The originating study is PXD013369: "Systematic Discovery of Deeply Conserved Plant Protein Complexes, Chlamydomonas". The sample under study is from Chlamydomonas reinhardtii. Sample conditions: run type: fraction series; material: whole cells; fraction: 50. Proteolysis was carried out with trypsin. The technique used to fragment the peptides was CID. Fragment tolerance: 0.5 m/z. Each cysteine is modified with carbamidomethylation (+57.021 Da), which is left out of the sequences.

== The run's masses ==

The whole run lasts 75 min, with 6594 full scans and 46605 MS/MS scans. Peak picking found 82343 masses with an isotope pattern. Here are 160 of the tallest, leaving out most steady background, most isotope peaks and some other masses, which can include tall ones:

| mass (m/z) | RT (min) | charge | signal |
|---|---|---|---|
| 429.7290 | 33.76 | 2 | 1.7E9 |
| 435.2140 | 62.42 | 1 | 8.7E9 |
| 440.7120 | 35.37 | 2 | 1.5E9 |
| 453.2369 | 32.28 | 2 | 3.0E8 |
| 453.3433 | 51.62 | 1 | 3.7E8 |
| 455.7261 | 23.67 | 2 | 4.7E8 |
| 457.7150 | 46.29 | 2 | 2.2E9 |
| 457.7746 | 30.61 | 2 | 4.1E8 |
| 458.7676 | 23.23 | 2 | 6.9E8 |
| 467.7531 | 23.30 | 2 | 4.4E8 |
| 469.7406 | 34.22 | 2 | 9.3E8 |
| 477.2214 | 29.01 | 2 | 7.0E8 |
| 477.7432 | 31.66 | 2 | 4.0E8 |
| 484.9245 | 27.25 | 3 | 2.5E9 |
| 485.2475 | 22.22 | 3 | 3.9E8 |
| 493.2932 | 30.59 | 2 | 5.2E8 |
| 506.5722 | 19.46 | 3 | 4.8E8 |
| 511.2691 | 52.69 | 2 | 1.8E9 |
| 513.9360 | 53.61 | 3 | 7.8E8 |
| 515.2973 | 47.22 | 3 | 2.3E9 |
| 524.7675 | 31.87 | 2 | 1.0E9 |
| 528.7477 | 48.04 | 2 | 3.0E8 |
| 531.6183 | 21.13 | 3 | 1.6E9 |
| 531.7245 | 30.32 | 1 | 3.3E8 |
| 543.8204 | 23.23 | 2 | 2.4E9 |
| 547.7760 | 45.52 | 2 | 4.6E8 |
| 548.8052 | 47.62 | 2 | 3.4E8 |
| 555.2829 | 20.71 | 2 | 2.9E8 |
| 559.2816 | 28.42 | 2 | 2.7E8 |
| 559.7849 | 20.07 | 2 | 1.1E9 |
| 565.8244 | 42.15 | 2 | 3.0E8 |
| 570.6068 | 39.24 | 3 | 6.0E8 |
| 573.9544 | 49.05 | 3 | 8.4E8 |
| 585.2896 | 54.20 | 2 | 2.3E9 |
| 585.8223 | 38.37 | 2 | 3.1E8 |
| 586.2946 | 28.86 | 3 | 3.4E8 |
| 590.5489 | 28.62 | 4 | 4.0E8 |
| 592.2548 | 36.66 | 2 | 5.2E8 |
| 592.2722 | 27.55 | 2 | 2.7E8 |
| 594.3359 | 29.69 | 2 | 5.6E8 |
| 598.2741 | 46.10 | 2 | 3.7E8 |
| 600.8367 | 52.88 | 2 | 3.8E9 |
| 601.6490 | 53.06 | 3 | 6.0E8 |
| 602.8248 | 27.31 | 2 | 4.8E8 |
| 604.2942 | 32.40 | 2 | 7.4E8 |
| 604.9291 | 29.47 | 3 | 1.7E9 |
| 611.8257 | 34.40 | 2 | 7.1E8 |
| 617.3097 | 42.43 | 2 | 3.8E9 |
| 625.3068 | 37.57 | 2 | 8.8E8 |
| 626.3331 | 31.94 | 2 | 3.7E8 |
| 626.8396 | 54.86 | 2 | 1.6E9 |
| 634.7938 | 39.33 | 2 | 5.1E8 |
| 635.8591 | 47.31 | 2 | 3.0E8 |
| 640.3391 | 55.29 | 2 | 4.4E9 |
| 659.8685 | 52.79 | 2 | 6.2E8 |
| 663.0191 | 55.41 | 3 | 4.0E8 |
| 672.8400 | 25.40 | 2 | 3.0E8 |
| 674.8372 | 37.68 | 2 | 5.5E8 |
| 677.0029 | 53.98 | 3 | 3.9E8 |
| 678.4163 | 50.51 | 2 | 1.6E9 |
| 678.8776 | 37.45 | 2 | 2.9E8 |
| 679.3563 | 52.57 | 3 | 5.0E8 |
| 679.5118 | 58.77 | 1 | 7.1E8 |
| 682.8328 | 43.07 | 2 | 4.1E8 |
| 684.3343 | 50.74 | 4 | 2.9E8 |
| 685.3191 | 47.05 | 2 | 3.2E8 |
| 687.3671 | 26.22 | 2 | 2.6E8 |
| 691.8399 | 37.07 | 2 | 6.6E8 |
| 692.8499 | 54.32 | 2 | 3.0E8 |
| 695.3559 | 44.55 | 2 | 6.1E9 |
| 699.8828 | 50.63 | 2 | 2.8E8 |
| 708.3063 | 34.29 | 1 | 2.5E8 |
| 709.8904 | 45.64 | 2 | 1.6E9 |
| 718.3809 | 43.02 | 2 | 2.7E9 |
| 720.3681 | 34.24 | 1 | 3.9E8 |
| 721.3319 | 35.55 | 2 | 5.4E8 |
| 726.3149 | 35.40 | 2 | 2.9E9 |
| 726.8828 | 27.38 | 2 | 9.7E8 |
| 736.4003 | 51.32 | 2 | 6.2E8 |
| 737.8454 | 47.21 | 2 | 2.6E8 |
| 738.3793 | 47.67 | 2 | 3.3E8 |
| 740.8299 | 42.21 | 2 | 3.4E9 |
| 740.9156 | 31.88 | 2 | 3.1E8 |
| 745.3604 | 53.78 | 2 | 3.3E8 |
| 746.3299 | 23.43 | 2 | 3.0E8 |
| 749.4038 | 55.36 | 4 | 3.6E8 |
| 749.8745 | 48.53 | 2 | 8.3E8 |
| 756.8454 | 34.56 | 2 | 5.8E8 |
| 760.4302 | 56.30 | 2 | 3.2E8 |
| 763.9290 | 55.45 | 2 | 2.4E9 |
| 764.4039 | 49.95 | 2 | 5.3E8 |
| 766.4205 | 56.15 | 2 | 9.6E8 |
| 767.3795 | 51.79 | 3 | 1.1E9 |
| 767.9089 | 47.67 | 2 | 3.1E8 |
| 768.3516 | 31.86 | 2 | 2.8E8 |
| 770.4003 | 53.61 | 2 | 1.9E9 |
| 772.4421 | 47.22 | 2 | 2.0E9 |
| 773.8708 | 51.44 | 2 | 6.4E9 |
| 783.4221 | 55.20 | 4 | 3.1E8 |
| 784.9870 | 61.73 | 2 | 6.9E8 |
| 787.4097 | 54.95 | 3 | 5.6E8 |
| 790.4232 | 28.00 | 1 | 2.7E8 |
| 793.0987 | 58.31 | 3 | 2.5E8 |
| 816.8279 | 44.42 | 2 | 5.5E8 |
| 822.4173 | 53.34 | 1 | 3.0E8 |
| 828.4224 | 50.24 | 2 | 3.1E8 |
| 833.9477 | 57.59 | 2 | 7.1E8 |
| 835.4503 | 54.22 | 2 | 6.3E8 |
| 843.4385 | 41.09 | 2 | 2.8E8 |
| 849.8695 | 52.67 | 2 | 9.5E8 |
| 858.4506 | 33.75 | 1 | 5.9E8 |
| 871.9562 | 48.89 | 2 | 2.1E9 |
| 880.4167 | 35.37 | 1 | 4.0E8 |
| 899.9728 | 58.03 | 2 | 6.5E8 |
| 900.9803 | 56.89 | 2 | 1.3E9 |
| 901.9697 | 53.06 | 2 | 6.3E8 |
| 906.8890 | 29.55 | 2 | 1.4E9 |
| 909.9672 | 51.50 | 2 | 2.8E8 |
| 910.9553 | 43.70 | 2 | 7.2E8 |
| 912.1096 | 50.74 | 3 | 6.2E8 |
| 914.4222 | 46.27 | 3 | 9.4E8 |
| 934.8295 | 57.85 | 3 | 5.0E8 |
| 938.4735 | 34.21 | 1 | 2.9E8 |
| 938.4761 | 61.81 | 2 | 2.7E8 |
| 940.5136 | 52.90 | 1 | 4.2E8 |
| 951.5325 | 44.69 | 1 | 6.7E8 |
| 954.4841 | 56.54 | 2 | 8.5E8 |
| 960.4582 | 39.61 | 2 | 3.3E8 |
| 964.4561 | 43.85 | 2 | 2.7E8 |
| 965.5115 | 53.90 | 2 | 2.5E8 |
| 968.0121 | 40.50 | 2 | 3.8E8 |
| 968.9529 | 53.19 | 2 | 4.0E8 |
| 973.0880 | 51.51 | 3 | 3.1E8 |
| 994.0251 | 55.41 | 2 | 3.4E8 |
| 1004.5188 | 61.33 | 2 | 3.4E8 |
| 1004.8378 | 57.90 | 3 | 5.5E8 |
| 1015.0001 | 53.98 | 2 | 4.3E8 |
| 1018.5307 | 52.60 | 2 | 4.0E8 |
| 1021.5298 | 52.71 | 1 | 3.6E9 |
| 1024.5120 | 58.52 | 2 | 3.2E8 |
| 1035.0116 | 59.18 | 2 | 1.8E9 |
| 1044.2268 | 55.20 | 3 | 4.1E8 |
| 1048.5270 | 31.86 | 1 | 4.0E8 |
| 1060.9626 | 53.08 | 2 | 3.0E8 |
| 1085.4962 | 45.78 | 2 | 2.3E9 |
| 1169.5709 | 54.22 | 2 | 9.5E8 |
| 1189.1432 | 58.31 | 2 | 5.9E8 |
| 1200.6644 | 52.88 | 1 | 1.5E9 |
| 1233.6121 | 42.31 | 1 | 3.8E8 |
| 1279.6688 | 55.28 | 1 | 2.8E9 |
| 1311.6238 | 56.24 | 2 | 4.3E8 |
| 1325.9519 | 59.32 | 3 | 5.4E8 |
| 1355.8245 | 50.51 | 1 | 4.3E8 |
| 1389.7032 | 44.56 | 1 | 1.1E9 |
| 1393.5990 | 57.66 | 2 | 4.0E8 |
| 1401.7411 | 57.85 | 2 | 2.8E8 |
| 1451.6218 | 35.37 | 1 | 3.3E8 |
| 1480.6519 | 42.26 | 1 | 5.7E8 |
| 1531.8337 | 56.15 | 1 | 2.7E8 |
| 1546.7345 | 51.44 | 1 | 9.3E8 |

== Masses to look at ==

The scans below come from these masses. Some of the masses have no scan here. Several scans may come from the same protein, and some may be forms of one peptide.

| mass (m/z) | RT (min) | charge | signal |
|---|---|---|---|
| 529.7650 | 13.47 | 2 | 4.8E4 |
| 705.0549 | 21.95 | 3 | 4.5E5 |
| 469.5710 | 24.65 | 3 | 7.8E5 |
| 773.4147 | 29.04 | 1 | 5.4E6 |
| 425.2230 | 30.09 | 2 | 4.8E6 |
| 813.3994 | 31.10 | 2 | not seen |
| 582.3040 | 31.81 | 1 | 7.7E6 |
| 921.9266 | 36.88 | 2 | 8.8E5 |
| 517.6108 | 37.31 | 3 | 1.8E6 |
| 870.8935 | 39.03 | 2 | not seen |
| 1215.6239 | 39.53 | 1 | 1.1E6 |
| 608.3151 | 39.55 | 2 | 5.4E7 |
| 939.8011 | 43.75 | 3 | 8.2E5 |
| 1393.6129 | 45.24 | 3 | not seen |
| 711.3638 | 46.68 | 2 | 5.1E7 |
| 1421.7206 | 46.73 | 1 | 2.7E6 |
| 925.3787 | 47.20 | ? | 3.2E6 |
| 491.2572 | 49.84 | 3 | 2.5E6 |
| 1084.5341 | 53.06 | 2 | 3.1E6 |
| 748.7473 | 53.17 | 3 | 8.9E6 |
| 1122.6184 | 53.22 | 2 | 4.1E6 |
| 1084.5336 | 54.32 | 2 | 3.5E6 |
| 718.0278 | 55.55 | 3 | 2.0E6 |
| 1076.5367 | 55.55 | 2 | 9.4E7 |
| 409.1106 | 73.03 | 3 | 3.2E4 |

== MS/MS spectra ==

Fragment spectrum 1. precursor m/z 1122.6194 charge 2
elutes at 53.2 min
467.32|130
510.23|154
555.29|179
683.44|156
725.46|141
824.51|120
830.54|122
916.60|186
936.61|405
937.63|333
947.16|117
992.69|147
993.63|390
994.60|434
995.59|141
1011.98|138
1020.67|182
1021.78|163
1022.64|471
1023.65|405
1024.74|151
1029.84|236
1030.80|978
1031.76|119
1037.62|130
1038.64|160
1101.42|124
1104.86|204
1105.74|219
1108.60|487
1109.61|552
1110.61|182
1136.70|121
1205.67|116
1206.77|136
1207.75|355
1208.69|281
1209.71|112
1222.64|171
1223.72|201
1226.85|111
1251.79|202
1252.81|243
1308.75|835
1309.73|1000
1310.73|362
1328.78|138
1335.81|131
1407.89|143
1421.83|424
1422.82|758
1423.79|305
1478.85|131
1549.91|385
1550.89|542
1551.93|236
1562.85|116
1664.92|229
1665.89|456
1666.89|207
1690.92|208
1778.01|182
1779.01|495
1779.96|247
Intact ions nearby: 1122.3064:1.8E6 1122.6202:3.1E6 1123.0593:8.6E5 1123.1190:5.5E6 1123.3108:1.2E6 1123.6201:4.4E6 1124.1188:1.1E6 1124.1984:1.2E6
What each peak is:
m/z 683.44: y7
m/z 830.54: y8 +F
m/z 993.63: y9 +Y
m/z 1108.60: y10 +D
m/z 1207.75: y11 +V
m/z 1308.75: y12 +T
m/z 1421.83: y13 +I
m/z 1549.91: y14 +K
m/z 1664.92: y15 +D
m/z 1778.01: y16 +L
m/z 467.32: b5
m/z 936.61: b9
m/z 1037.62: b10 +T
m/z 1136.70: b11 +V
m/z 1251.79: b12 +D
m/z 1020.67: b10-NH3
m/z 1223.72: a12
m/z 1208.69: y11 isotope
Peptide candidates:
1. ANPAILDKITVDYFGAPTPLK (prob. 0.99)
From: Ribosome-recycling factor, chloroplastic (CHLRE_03g156050v5, A0A2K3DW10)

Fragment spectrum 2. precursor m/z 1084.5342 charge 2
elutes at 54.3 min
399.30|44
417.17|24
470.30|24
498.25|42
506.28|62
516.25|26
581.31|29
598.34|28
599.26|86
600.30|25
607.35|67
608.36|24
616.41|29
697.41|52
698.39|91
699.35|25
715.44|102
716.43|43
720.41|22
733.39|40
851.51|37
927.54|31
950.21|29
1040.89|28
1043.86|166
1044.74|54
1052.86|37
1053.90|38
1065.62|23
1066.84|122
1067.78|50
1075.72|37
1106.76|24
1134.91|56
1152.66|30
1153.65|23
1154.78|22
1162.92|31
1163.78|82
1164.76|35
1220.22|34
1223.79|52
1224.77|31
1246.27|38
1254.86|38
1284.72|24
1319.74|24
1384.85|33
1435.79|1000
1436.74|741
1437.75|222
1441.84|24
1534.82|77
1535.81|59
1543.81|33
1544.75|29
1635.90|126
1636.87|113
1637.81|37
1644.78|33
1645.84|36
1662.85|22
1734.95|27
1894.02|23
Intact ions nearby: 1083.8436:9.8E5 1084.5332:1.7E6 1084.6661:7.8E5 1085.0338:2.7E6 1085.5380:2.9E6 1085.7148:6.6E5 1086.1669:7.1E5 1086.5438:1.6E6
What each peak is:
m/z 506.28: y4
m/z 607.35: y5 +T
m/z 720.41: y6 +I
m/z 851.51: y7 +M
m/z 1065.62: y9 +TL
m/z 1152.66: y10 +S
m/z 1223.79: y11 +A
m/z 1435.79: y13 +PD
m/z 1534.82: y14 +V
m/z 1635.90: y15 +T
m/z 1734.95: y16 +V
m/z 733.39: b7
m/z 1662.85: b16
m/z 417.17: b4-NH3
m/z 516.25: b5-NH3
m/z 616.41: b6-H2O
m/z 715.44: b7-H2O
m/z 927.54: b9-H2O
m/z 1543.81: b15-H2O
m/z 1644.78: b16-H2O
m/z 1645.84: b16-NH3
m/z 608.36: y5 isotope
m/z 1153.65: y10 isotope
m/z 1224.77: y11 isotope
m/z 1436.74: y13 isotope
m/z 1535.81: y14 isotope
m/z 1636.87: y15 isotope
Peptide candidates:
1. QM[Oxidation]GTVTVPDASTLMITPFDK (prob. 0.99)
From: Ribosome-recycling factor, chloroplastic (CHLRE_03g156050v5, A0A2K3DW10)

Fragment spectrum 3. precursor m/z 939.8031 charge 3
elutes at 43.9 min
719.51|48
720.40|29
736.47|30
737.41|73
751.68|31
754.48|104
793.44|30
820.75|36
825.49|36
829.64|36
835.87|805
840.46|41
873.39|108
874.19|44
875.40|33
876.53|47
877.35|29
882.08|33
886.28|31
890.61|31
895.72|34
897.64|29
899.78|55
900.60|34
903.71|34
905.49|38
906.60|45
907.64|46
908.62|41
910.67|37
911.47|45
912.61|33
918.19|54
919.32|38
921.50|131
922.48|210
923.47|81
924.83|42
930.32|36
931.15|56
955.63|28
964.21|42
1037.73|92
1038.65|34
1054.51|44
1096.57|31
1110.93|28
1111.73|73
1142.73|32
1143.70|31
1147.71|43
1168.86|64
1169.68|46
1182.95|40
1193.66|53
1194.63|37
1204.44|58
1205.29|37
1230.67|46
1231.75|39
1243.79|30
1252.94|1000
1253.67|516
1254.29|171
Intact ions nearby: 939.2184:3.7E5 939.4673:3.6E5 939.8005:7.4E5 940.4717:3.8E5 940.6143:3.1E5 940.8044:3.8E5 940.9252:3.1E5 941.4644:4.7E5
What each peak is:
m/z 835.87: y20++
m/z 1037.73: y23++ +FQE
m/z 1252.94: y27++
m/z 1253.67: y15-NH3
m/z 873.39: y28+++ or b9-NH3
Peptide candidates:
1. AGALPADFFQEPASGSKPAGATAAGAGPSSK selected as M+1 (prob. 0.75)
2. anything else (prob. 0.25)
From: ZNF380 coiled-coil domain-containing protein (CHLRE_12g552500v5, A8IYK8), if the peptide is right

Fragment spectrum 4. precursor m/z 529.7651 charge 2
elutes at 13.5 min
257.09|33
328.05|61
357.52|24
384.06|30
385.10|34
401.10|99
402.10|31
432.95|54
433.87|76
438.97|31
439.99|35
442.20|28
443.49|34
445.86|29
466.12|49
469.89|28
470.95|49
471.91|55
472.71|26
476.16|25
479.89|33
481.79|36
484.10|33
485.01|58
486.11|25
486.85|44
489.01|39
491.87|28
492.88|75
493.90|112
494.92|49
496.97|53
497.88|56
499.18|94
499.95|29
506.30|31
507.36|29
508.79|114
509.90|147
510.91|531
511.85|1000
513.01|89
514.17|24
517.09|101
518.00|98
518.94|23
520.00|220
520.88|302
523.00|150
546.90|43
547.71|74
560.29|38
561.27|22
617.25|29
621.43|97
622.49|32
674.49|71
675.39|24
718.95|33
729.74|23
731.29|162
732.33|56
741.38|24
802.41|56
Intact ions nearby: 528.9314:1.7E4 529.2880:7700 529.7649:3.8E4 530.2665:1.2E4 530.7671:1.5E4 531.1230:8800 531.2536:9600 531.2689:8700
What each peak is:
m/z 560.29: y5
m/z 617.25: y6 +G
m/z 731.29: y8 +GG
m/z 802.41: y9 +A
m/z 328.05: b5
m/z 385.10: b6 +G
m/z 442.20: b7 +G
m/z 499.18: b8 +G
m/z 520.88: p-H2O++
m/z 732.33: y8 isotope
Peptide candidates:
1. GGAAAGGGADVQK (prob. 0.99)
From: Ribosome-recycling factor, chloroplastic (CHLRE_03g156050v5, A0A2K3DW10)

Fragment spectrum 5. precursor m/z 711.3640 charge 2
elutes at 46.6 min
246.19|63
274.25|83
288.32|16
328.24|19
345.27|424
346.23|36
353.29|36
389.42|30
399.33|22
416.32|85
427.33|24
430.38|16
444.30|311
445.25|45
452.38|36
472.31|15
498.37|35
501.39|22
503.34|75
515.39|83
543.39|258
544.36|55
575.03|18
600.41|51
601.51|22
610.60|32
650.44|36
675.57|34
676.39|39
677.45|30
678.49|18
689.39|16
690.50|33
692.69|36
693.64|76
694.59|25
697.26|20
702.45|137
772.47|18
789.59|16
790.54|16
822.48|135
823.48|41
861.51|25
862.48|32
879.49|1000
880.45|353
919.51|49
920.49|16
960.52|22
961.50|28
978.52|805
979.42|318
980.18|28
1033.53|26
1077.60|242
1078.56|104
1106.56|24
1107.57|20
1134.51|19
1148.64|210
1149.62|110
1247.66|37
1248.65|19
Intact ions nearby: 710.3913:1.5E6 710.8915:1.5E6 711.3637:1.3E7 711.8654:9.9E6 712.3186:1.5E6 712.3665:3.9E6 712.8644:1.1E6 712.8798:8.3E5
What each peak is:
m/z 288.32: y2 +IR
m/z 389.42: y3 +T
m/z 503.34: y4 +N
m/z 650.44: y5 +F
m/z 822.48: y7 +DG
m/z 879.49: y8 +G
m/z 978.52: y9 +V
m/z 1077.60: y10 +V
m/z 1148.64: y11 +A
m/z 274.25: b2 +CL
m/z 345.27: b3 +A
m/z 444.30: b4 +V
m/z 543.39: b5 +V
m/z 600.41: b6 +G
m/z 772.47: b8 +DG
m/z 919.51: b9 +F
m/z 1033.53: b10 +N
m/z 1247.66: b12 +TI
m/z 689.39: y6-H2O
m/z 690.50: y6-NH3
m/z 861.51: y8-H2O
m/z 862.48: y8-NH3
m/z 960.52: y9-H2O
m/z 961.50: y9-NH3
m/z 246.19: a2
m/z 416.32: a4
m/z 515.39: a5
m/z 1106.56: a11
m/z 702.45: p-H2O++
m/z 445.25: b4 isotope
m/z 544.36: b5 isotope
m/z 601.51: b6 isotope
m/z 823.48: y7 isotope
m/z 880.45: y8 isotope
m/z 920.49: b9 isotope
m/z 979.42: y9 isotope
m/z 1078.56: y10 isotope
m/z 1149.62: y11 isotope
m/z 1248.65: b12 isotope
Peptide candidates:
1. CLAVVGDGFNTIR (prob. 0.99)
From: Ribosome-recycling factor, chloroplastic (CHLRE_03g156050v5, A0A2K3DW10)

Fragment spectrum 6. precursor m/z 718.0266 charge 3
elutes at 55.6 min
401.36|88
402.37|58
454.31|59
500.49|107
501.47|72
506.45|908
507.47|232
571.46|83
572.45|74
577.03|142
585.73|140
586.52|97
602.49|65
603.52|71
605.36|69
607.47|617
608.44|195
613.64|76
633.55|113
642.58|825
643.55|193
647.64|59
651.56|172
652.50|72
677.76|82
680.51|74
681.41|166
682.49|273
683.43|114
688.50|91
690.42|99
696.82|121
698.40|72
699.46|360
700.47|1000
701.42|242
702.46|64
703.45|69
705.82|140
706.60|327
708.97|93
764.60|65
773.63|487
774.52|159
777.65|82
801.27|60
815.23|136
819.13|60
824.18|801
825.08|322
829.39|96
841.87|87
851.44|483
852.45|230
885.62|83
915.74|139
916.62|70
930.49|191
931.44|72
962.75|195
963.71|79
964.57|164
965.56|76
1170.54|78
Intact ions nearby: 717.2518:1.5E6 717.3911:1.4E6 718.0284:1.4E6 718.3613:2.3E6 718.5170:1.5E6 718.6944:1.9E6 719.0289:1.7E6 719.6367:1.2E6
Compared with scan 2, this peptide measures about 16.00 Da lighter. Recurring here: that scan's y4, y5 and y7.
What each peak is:
m/z 506.45: y4
m/z 607.47: y5 +T
m/z 851.44: y7 +MI
m/z 964.57: y8 +L
m/z 577.03: y10++ +ST
m/z 651.56: b13++
m/z 773.63: b15++ +MI
m/z 824.18: b16++ +T
m/z 703.45: y6-NH3
m/z 603.52: y11-H2O++
m/z 699.46: b7-H2O
m/z 700.47: b7-NH3
m/z 1170.54: b12-H2O
m/z 642.58: b13-H2O++
m/z 764.60: b15-H2O++
m/z 815.23: b16-H2O++
m/z 507.47: y4 isotope
m/z 608.44: y5 isotope
m/z 701.42: b7-NH3 isotope
m/z 852.45: y7 isotope
m/z 965.56: y8 isotope
Peptide candidates:
1. QMGTVTVPDASTLMITPFDK (prob. 0.90)
From: Ribosome-recycling factor, chloroplastic (CHLRE_03g156050v5, A0A2K3DW10)

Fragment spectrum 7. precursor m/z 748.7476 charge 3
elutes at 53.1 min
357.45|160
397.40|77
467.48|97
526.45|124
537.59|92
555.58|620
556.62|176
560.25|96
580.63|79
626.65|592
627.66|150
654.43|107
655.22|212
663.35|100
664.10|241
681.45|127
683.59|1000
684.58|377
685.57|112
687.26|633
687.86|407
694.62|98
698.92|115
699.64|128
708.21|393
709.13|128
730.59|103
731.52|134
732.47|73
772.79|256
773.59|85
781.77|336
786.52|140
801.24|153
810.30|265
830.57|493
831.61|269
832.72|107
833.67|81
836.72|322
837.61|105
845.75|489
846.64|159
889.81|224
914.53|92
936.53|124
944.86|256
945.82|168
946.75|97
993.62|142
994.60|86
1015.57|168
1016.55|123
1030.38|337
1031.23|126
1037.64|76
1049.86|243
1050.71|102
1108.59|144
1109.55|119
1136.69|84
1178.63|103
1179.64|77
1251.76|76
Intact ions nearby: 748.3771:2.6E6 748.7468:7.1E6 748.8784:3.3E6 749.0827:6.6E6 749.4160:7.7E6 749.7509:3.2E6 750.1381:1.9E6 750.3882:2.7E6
The same neutral mass as scan 1, in a different charge state and at about the same time. The peaks in common include scan 1's b5, b10, b11, b12, y7, y8, y9 and y10.
What each peak is:
m/z 357.45: y3 +PLK
m/z 555.58: y5 +PT
m/z 683.59: y7 +GA
m/z 830.57: y8 +F
m/z 993.62: y9 +Y
m/z 1108.59: y10 +D
m/z 889.81: y16++
m/z 1030.38: y19++ +PAI
m/z 687.26: y19+++
m/z 467.48: b5
m/z 580.63: b6 +L
m/z 1037.64: b10
m/z 1136.69: b11 +V
m/z 1251.76: b12 +D
m/z 708.21: b13++ +Y
m/z 781.77: b14++ +F
m/z 810.30: b15++ +G
m/z 845.75: b16++ +A
m/z 944.86: b18++ +PT
m/z 1049.86: b20++ +PL
m/z 537.59: y5-H2O
m/z 560.25: b11-H2O++
m/z 772.79: b14-H2O++
m/z 801.24: b15-H2O++
m/z 836.72: b16-H2O++
m/z 626.65: y6 or b12++
m/z 556.62: y5 isotope
m/z 684.58: y7 isotope
m/z 831.61: y8 isotope
m/z 994.60: y9 isotope
m/z 1109.55: y10 isotope
Peptide candidates:
1. ANPAILDKITVDYFGAPTPLK (prob. 0.99)
From: Ribosome-recycling factor, chloroplastic (CHLRE_03g156050v5, A0A2K3DW10)

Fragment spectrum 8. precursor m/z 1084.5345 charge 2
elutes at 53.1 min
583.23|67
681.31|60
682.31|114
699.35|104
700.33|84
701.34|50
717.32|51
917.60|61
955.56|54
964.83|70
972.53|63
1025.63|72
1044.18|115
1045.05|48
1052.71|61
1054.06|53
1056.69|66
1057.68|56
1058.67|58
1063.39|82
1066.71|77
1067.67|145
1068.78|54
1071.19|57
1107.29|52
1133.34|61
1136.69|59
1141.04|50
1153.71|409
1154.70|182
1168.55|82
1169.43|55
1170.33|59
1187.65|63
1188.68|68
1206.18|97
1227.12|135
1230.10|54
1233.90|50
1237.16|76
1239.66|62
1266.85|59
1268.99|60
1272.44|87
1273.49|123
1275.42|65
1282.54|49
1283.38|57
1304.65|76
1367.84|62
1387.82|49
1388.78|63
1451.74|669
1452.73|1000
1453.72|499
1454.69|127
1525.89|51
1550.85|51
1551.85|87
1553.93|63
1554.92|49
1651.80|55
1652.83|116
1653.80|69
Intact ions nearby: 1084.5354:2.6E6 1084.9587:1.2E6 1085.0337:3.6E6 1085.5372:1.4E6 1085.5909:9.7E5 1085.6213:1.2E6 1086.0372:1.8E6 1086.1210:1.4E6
What each peak is:
m/z 1168.55: y10
m/z 1239.66: y11 +A
m/z 1451.74: y13 +PD
m/z 1550.85: y14 +V
m/z 1651.80: y15 +T
m/z 717.32: b7
m/z 1188.68: b12
m/z 699.35: b7-H2O
m/z 972.53: a10
m/z 1169.43: y10 isotope
Peptide candidates:
1. QMGTVTVPDASTLM[Oxidation]ITPFDK (prob. 0.90)
From: Ribosome-recycling factor, chloroplastic (CHLRE_03g156050v5, A0A2K3DW10)

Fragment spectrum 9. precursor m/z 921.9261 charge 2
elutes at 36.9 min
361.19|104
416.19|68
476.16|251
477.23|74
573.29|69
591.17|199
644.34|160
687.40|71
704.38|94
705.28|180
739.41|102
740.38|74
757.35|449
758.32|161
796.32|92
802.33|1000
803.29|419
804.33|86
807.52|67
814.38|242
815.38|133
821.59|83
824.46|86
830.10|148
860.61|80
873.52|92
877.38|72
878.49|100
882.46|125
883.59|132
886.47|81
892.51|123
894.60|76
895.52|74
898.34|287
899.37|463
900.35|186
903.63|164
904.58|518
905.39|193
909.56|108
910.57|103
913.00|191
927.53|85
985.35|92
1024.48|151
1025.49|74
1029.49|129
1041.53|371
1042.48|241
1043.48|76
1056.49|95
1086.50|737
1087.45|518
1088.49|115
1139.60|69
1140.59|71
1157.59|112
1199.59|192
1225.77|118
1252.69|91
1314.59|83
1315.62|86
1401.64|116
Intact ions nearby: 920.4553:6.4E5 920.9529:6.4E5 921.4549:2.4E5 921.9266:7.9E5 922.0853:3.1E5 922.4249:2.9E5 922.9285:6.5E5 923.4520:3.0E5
What each peak is:
m/z 361.19: y3 +GER
m/z 476.16: y4 +D
m/z 591.17: y5 +N[Deamidated]
m/z 705.28: y6 +N
m/z 802.33: y7 +P
m/z 1029.49: y9 +IN
m/z 1086.50: y10 +G
m/z 1199.59: y11 +I
m/z 1314.59: y12 +D
m/z 1401.64: y13 +S
m/z 830.10: y15++ +QE
m/z 886.47: y16++ +I
m/z 644.34: b6
m/z 757.35: b7 +I
m/z 814.38: b8 +G
m/z 927.53: b9 +I
m/z 1041.53: b10 +N
m/z 1252.69: b12 +PN
m/z 573.29: y5-H2O
m/z 687.40: y6-H2O
m/z 898.34: y8-H2O
m/z 899.37: y8-NH3
m/z 877.38: y16-H2O++
m/z 739.41: b7-H2O
m/z 796.32: b8-H2O
m/z 909.56: b9-H2O
m/z 1024.48: b10-NH3
m/z 913.00: p-H2O++
m/z 477.23: y4 isotope
m/z 758.32: b7 isotope
m/z 803.29: y7 isotope
m/z 815.38: b8 isotope
m/z 900.35: y8-NH3 isotope
m/z 1025.49: b10-NH3 isotope
m/z 1042.48: b10 isotope
m/z 1087.45: y10 isotope
m/z 1315.62: y12 isotope
Peptide candidates:
1. AIQESDIGINPNN[Deamidated]DGER (prob. 0.85)
2. AIQESDIGINPN[Deamidated]NDGER (prob. 0.10)
From: Ribosome-recycling factor, chloroplastic (CHLRE_03g156050v5, A0A2K3DW10)

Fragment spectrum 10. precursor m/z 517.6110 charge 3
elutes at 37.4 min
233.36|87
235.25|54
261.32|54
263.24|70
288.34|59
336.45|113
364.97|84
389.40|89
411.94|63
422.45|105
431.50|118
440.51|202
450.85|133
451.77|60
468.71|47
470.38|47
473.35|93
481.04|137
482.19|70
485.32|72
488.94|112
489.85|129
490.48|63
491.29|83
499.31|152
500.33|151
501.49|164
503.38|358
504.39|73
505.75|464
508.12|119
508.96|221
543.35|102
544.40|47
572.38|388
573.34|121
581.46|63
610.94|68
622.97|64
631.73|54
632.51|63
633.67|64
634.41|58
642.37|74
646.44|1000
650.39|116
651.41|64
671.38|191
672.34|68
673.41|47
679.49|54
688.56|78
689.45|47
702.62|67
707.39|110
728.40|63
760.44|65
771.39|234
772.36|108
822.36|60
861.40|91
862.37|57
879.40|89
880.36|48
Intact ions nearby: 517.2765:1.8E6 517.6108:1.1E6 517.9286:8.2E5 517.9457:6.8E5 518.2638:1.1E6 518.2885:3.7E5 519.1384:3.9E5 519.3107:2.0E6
What each peak is:
m/z 288.34: y2 +IR
m/z 389.40: y3 +T
m/z 503.38: y4 +N
m/z 650.39: y5 +F
m/z 707.39: y6 +G
m/z 822.36: y7 +D
m/z 411.94: y7++
m/z 879.40: y8 +G
m/z 440.51: y8++
m/z 489.85: y9++ +V
m/z 473.35: b4
m/z 572.38: b5 +V
m/z 671.38: b6 +V
m/z 336.45: b6++
m/z 728.40: b7 +G
m/z 364.97: b7++
m/z 422.45: b8++ +D
m/z 450.85: b9++ +G
m/z 581.46: b11++ +FN
m/z 688.56: b13++ +TI
m/z 485.32: y4-H2O
m/z 504.39: y4 isotope
m/z 573.34: b5 isotope
m/z 651.41: y5 isotope
m/z 672.34: b6 isotope
m/z 880.36: y8 isotope
Peptide candidates:
1. KCLAVVGDGFNTIR selected as M+1 (prob. 0.99)
From: Ribosome-recycling factor, chloroplastic (CHLRE_03g156050v5, A0A2K3DW10)

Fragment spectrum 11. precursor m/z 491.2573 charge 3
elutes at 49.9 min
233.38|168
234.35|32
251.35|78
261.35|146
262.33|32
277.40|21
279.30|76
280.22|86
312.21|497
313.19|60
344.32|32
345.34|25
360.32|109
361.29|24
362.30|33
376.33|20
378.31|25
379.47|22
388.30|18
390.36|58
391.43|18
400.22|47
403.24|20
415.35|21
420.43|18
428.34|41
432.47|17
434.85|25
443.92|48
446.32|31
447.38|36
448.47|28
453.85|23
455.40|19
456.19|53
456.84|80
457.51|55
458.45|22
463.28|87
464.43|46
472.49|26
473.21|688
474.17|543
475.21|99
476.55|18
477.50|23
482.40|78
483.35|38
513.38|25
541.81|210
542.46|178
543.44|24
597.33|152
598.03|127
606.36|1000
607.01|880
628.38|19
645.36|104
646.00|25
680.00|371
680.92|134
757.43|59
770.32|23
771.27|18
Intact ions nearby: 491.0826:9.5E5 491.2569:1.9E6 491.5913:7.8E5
What each peak is:
m/z 428.34: y6++
m/z 456.84: y7++ +G
m/z 513.38: y8++ +L
m/z 541.81: y9++ +G
m/z 606.36: y10++ +E
m/z 680.00: y11++ +F
m/z 261.35: b2 +LF
m/z 597.33: y10-H2O++
Peptide candidates:
1. LFEGLGFEEFKR (prob. 0.99)
From: N-acetyltransferase domain-containing protein (CHLRE_03g184151v5, A0A2K3DXZ1)

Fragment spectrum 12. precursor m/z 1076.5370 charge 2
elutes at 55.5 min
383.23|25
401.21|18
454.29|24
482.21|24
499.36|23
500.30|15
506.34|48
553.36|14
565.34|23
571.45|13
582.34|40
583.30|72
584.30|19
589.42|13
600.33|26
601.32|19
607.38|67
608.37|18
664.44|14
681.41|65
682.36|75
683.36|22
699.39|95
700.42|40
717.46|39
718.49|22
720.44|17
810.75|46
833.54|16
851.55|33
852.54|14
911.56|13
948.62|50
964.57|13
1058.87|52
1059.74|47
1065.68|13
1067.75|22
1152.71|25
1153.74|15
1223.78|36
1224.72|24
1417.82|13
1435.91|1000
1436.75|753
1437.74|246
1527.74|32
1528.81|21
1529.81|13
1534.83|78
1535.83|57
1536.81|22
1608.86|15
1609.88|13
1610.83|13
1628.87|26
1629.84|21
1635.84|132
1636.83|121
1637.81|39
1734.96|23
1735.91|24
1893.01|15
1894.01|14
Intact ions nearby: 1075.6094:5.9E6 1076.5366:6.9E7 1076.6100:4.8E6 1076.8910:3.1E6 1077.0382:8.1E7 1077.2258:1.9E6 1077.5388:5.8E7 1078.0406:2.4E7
Same neutral mass as scan 6, in a different charge state and at about the same time. Shared peaks include scan 6's y4, y5, y7 and y8.
What each peak is:
m/z 506.34: y4
m/z 607.38: y5 +T
m/z 720.44: y6 +I
m/z 851.55: y7 +M
m/z 964.57: y8 +L
m/z 1065.68: y9 +T
m/z 1152.71: y10 +S
m/z 1223.78: y11 +A
m/z 1435.91: y13 +PD
m/z 1534.83: y14 +V
m/z 1635.84: y15 +T
m/z 1734.96: y16 +V
m/z 717.46: b7
m/z 1417.82: y13-H2O
m/z 401.21: b4-NH3
m/z 499.36: b5-H2O
m/z 600.33: b6-H2O
m/z 699.39: b7-H2O
m/z 1527.74: b15-H2O
m/z 1628.87: b16-H2O
m/z 1067.75: p-H2O++
m/z 608.37: y5 isotope
m/z 852.54: y7 isotope
m/z 1153.74: y10 isotope
m/z 1224.72: y11 isotope
m/z 1436.75: y13 isotope
m/z 1535.83: y14 isotope
m/z 1636.83: y15 isotope
m/z 1735.91: y16 isotope
Peptide candidates:
1. QMGTVTVPDASTLMITPFDK (prob. 0.99)
From: Ribosome-recycling factor, chloroplastic (CHLRE_03g156050v5, A0A2K3DW10)

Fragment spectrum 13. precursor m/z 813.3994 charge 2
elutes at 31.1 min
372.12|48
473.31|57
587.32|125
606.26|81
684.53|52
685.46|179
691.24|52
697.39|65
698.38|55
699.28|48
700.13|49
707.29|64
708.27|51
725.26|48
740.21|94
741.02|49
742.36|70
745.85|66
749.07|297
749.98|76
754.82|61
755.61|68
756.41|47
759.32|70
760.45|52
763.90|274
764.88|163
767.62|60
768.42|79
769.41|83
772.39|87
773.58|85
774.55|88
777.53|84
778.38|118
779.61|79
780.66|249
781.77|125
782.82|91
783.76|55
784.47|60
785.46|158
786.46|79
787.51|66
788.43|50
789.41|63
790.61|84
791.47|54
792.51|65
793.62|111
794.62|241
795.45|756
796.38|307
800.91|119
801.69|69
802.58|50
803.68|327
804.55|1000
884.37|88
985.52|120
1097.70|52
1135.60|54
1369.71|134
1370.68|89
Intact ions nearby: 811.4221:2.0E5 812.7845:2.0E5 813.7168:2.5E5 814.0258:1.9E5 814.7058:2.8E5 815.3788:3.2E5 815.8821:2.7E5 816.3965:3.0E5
What each peak is:
m/z 372.12: y4
m/z 473.31: y5 +T
m/z 884.37: y9
m/z 985.52: y10 +T
m/z 1369.71: y13 +PTW
m/z 685.46: y13++
m/z 742.36: b6
m/z 725.26: b6-NH3
m/z 795.45: b7-H2O
m/z 1135.60: b10-H2O
m/z 785.46: a7
m/z 804.55: p-H2O++
m/z 796.38: b7-H2O isotope
m/z 1370.68: y13 isotope
Peptide candidates:
1. QQPTWTAPQDTPAGK (prob. 0.75)
2. anything else (prob. 0.25)
From: Pherophorin domain-containing protein (CHLRE_12g549000v5, A8IYF5), if the peptide is right

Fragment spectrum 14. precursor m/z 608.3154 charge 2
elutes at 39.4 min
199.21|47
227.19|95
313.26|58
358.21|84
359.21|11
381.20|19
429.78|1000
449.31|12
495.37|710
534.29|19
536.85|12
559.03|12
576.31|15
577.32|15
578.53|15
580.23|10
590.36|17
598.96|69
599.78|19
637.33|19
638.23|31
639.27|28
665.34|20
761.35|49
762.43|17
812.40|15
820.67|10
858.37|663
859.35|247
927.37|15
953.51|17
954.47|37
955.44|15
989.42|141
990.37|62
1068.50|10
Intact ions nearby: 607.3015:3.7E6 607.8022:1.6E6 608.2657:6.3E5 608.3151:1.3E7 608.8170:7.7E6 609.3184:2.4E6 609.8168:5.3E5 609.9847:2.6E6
What each peak is:
m/z 761.35: y6
m/z 858.37: y7 +P
m/z 429.78: y7++
m/z 989.42: y8 +M
m/z 495.37: y8++
m/z 227.19: b2 +LI
m/z 358.21: b3 +M
m/z 665.34: b6-H2O
m/z 199.21: a2
m/z 359.21: b3 isotope
m/z 762.43: y6 isotope
m/z 859.35: y7 isotope
m/z 990.37: y8 isotope
Peptide candidates:
1. LIMPPMTQER (prob. 0.90)
From: Ribosome-recycling factor, chloroplastic (CHLRE_03g156050v5, A0A2K3DW10)

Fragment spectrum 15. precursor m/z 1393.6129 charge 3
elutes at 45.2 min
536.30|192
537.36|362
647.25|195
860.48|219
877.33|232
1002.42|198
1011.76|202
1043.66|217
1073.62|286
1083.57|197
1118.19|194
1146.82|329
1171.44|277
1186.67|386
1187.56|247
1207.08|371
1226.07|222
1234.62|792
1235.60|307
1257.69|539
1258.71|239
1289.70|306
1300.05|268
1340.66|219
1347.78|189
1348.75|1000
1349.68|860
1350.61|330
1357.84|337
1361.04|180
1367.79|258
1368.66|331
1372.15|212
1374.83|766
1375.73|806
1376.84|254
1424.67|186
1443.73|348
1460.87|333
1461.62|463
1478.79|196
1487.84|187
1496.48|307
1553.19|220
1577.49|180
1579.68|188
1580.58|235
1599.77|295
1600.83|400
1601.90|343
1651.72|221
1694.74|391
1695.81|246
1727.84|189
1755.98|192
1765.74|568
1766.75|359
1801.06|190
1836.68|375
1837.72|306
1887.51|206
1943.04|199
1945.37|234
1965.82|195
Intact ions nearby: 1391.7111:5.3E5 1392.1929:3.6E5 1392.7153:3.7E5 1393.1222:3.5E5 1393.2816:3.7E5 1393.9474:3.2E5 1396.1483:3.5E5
What each peak is: no ion series assigned
Peptide candidates: no confident match

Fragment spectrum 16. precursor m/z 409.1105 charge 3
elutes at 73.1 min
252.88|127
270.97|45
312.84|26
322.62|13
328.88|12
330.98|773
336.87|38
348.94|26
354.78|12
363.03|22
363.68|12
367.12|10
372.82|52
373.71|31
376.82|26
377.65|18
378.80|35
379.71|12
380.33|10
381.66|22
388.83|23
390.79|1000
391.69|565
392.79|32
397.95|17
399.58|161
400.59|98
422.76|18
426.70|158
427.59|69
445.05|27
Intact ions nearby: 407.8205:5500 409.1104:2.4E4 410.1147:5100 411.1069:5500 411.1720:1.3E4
What each peak is: no ion series assigned
Peptide candidates: no peptide assigned

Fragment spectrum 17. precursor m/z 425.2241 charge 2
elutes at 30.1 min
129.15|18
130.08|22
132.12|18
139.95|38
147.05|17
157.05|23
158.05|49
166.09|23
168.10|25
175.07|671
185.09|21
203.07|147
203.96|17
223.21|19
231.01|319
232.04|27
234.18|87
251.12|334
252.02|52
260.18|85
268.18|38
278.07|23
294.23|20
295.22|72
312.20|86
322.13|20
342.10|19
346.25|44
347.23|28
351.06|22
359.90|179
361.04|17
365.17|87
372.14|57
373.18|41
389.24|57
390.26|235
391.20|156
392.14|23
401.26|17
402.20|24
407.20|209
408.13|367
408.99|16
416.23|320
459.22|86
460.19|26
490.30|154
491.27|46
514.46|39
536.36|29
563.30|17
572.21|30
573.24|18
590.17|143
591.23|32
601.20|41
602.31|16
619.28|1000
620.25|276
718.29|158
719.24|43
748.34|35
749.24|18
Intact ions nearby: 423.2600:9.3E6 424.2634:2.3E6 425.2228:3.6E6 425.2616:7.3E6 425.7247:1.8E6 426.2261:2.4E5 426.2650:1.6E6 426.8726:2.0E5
What each peak is:
m/z 260.18: y2 +KL
m/z 391.20: y3 +M
m/z 490.30: y4 +V
m/z 619.28: y5 +E
m/z 748.34: y6 +E
m/z 231.01: b2 +TE
m/z 459.22: b4 +EV
m/z 590.17: b5 +M
m/z 718.29: b6 +K
m/z 601.20: y5-H2O
m/z 572.21: b5-H2O
m/z 203.07: a2
m/z 359.90: b6++ or b3
m/z 416.23: p-H2O++
m/z 392.14: y3 isotope
m/z 460.19: b4 isotope
m/z 491.27: y4 isotope
m/z 591.23: b5 isotope
m/z 620.25: y5 isotope
m/z 719.24: b6 isotope
m/z 749.24: y6 isotope
Peptide candidates:
1. TEEVMKL (prob. 0.99)
From: Ribosome-recycling factor, chloroplastic (CHLRE_03g156050v5, A0A2K3DW10)

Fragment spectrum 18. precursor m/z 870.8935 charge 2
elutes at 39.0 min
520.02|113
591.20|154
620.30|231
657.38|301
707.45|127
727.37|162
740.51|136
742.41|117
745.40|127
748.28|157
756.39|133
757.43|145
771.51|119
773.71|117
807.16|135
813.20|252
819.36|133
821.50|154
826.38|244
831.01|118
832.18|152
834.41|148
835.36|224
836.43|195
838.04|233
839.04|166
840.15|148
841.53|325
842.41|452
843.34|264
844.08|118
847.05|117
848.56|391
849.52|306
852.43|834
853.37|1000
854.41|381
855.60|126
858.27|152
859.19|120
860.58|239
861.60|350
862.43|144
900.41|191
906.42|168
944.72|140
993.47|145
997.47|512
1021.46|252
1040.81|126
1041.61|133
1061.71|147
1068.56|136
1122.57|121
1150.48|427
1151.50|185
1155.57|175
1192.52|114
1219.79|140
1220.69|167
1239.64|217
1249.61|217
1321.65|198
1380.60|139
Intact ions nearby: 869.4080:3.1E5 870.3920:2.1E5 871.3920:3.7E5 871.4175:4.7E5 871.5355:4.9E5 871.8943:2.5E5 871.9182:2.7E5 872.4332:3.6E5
What each peak is:
m/z 620.30: y6
m/z 748.28: y7 +Q
m/z 819.36: y8 +A
m/z 906.42: y9 +S
m/z 1021.46: y10 +D
m/z 1150.48: y11 +E
m/z 1249.61: y12 +V
m/z 1380.60: y13 +M
m/z 740.51: y14++ +V
m/z 842.41: y16++ +GF
m/z 591.20: b6
m/z 835.36: b8 +ED
m/z 993.47: b10 +SA
m/z 1192.52: b12 +QA
m/z 1321.65: b13 +E
m/z 861.60: p-H2O++
m/z 1151.50: y11 isotope
Peptide candidates:
1. GGFVMVEDSAQAEGDTK (prob. 0.99)
From: S1-like domain-containing protein (CHLRE_03g155800v5, A8J7J8)

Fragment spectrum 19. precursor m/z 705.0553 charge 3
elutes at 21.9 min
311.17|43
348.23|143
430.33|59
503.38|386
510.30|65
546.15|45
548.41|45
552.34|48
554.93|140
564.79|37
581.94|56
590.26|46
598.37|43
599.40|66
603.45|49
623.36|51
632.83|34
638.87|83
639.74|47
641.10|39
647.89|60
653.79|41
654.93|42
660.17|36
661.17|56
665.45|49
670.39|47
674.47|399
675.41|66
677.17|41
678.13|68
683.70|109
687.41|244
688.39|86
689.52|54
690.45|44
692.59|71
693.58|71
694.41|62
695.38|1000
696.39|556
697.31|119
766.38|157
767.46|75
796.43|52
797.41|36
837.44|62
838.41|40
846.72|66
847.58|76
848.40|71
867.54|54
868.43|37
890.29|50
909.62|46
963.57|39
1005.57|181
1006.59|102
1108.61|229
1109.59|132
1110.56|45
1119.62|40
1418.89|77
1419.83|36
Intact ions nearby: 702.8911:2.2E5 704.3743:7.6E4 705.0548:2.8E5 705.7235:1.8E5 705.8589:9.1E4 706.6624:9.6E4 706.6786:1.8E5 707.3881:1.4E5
What each peak is:
m/z 430.33: y4
m/z 598.37: y6 +PA
m/z 695.38: y7 +P
m/z 348.23: y7++
m/z 766.38: y8 +A
m/z 837.44: y9 +A
m/z 1005.57: y11 +PA
m/z 503.38: y11++
m/z 599.40: b6
m/z 1108.61: b12
m/z 554.93: b12++
m/z 603.45: b13++ +P
m/z 638.87: b14++ +A
m/z 674.47: b15++ +A
m/z 1418.89: b16 +A
m/z 796.43: a8
m/z 867.54: a9
m/z 767.46: y8 isotope
m/z 838.41: y9 isotope
m/z 1006.59: y11 isotope
m/z 1109.59: b12 isotope
m/z 1419.83: b16 isotope
Peptide candidates:
1. LQATGKPQAAAAPAAAPPAPASR (prob. 0.90)
From: ZNF380 coiled-coil domain-containing protein (CHLRE_12g552500v5, A8IYK8)

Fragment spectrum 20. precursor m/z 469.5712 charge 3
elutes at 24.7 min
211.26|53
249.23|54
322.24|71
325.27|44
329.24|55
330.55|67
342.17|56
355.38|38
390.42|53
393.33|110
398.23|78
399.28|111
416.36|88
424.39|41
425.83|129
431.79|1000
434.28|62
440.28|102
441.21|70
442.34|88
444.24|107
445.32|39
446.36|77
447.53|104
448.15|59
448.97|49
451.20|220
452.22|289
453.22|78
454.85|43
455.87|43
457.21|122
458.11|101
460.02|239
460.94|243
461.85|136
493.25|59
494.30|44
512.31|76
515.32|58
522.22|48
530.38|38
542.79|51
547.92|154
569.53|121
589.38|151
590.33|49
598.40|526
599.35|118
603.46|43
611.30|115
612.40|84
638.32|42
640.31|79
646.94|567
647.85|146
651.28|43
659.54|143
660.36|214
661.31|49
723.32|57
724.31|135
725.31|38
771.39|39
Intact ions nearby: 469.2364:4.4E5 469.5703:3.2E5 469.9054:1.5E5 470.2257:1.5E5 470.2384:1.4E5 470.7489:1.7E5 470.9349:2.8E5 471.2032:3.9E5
What each peak is:
m/z 322.24: y2 +FR
m/z 451.20: y3 +E
m/z 522.22: y4 +A
m/z 651.28: y5 +E
m/z 547.92: y9++
m/z 598.40: y10++ +T
m/z 646.94: y11++ +P
m/z 431.79: y11+++
m/z 211.26: b2 +LP
m/z 542.79: b10++
Peptide candidates:
1. LPTAEDKEAEFR selected as M+1 (prob. 0.99)
From: ZNF380 coiled-coil domain-containing protein (CHLRE_12g552500v5, A8IYK8)

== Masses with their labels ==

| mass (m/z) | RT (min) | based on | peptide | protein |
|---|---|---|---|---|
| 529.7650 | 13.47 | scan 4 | GGAAAGGGADVQK | Ribosome-recycling factor, chloroplastic (A0A2K3DW10) |
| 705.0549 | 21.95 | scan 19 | LQATGKPQAAAAPAAAPPAPASR | ZNF380 coiled-coil domain-containing protein (A8IYK8) |
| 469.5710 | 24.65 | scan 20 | LPTAEDKEAEFR selected as M+1 | ZNF380 coiled-coil domain-containing protein (A8IYK8) |
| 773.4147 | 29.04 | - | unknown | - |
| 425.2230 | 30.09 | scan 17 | TEEVMKL | Ribosome-recycling factor, chloroplastic (A0A2K3DW10) |
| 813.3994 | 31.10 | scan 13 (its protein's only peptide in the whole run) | QQPTWTAPQDTPAGK (uncertain) | Pherophorin domain-containing protein (A8IYF5), if the peptide is right (rests on one peptide) |
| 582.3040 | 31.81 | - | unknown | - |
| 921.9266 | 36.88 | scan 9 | AIQESDIGINPNN[Deamidated]DGER (site uncertain) | Ribosome-recycling factor, chloroplastic (A0A2K3DW10) |
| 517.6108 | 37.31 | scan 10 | KCLAVVGDGFNTIR selected as M+1 | Ribosome-recycling factor, chloroplastic (A0A2K3DW10) |
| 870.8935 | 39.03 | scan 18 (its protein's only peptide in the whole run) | GGFVMVEDSAQAEGDTK | S1-like domain-containing protein (A8J7J8) (rests on one peptide) |
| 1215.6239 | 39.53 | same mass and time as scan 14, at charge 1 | LIMPPMTQER | Ribosome-recycling factor, chloroplastic (A0A2K3DW10) |
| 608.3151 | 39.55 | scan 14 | LIMPPMTQER | Ribosome-recycling factor, chloroplastic (A0A2K3DW10) |
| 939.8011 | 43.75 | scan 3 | AGALPADFFQEPASGSKPAGATAAGAGPSSK selected as M+1 (uncertain) | ZNF380 coiled-coil domain-containing protein (A8IYK8), if the peptide is right |
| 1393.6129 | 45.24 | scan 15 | unknown | - |
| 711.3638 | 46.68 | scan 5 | CLAVVGDGFNTIR | Ribosome-recycling factor, chloroplastic (A0A2K3DW10) |
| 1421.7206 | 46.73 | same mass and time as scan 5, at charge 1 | CLAVVGDGFNTIR | Ribosome-recycling factor, chloroplastic (A0A2K3DW10) |
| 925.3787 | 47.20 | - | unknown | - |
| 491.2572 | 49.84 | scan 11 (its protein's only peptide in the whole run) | LFEGLGFEEFKR | N-acetyltransferase domain-containing protein (A0A2K3DXZ1) (rests on one peptide) |
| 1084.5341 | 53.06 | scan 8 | QMGTVTVPDASTLM[Oxidation]ITPFDK | Ribosome-recycling factor, chloroplastic (A0A2K3DW10) |
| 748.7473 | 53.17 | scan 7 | ANPAILDKITVDYFGAPTPLK | Ribosome-recycling factor, chloroplastic (A0A2K3DW10) |
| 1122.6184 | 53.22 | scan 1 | ANPAILDKITVDYFGAPTPLK | Ribosome-recycling factor, chloroplastic (A0A2K3DW10) |
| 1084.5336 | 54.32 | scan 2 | QM[Oxidation]GTVTVPDASTLMITPFDK | Ribosome-recycling factor, chloroplastic (A0A2K3DW10) |
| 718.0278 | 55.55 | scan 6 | QMGTVTVPDASTLMITPFDK | Ribosome-recycling factor, chloroplastic (A0A2K3DW10) |
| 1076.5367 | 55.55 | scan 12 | QMGTVTVPDASTLMITPFDK | Ribosome-recycling factor, chloroplastic (A0A2K3DW10) |
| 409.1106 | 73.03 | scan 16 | unknown | - |

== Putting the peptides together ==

- Scans 1, 2, 4, 5, 6, 7, 8, 9, 10, 12, 14 and 17: 8 peptides of Ribosome-recycling factor, chloroplastic (CHLRE_03g156050v5, A0A2K3DW10). These scans cover residues 76-88, 103-116, 120-160, 169-185, 188-197 and 263-269 of its 269 residues.
- Scans 19 and 20: 2 peptides of ZNF380 coiled-coil domain-containing protein (CHLRE_12g552500v5, A8IYK8). These scans cover residues 49-71 and 143-154 of its 310 residues. Scan 3 may belong here too.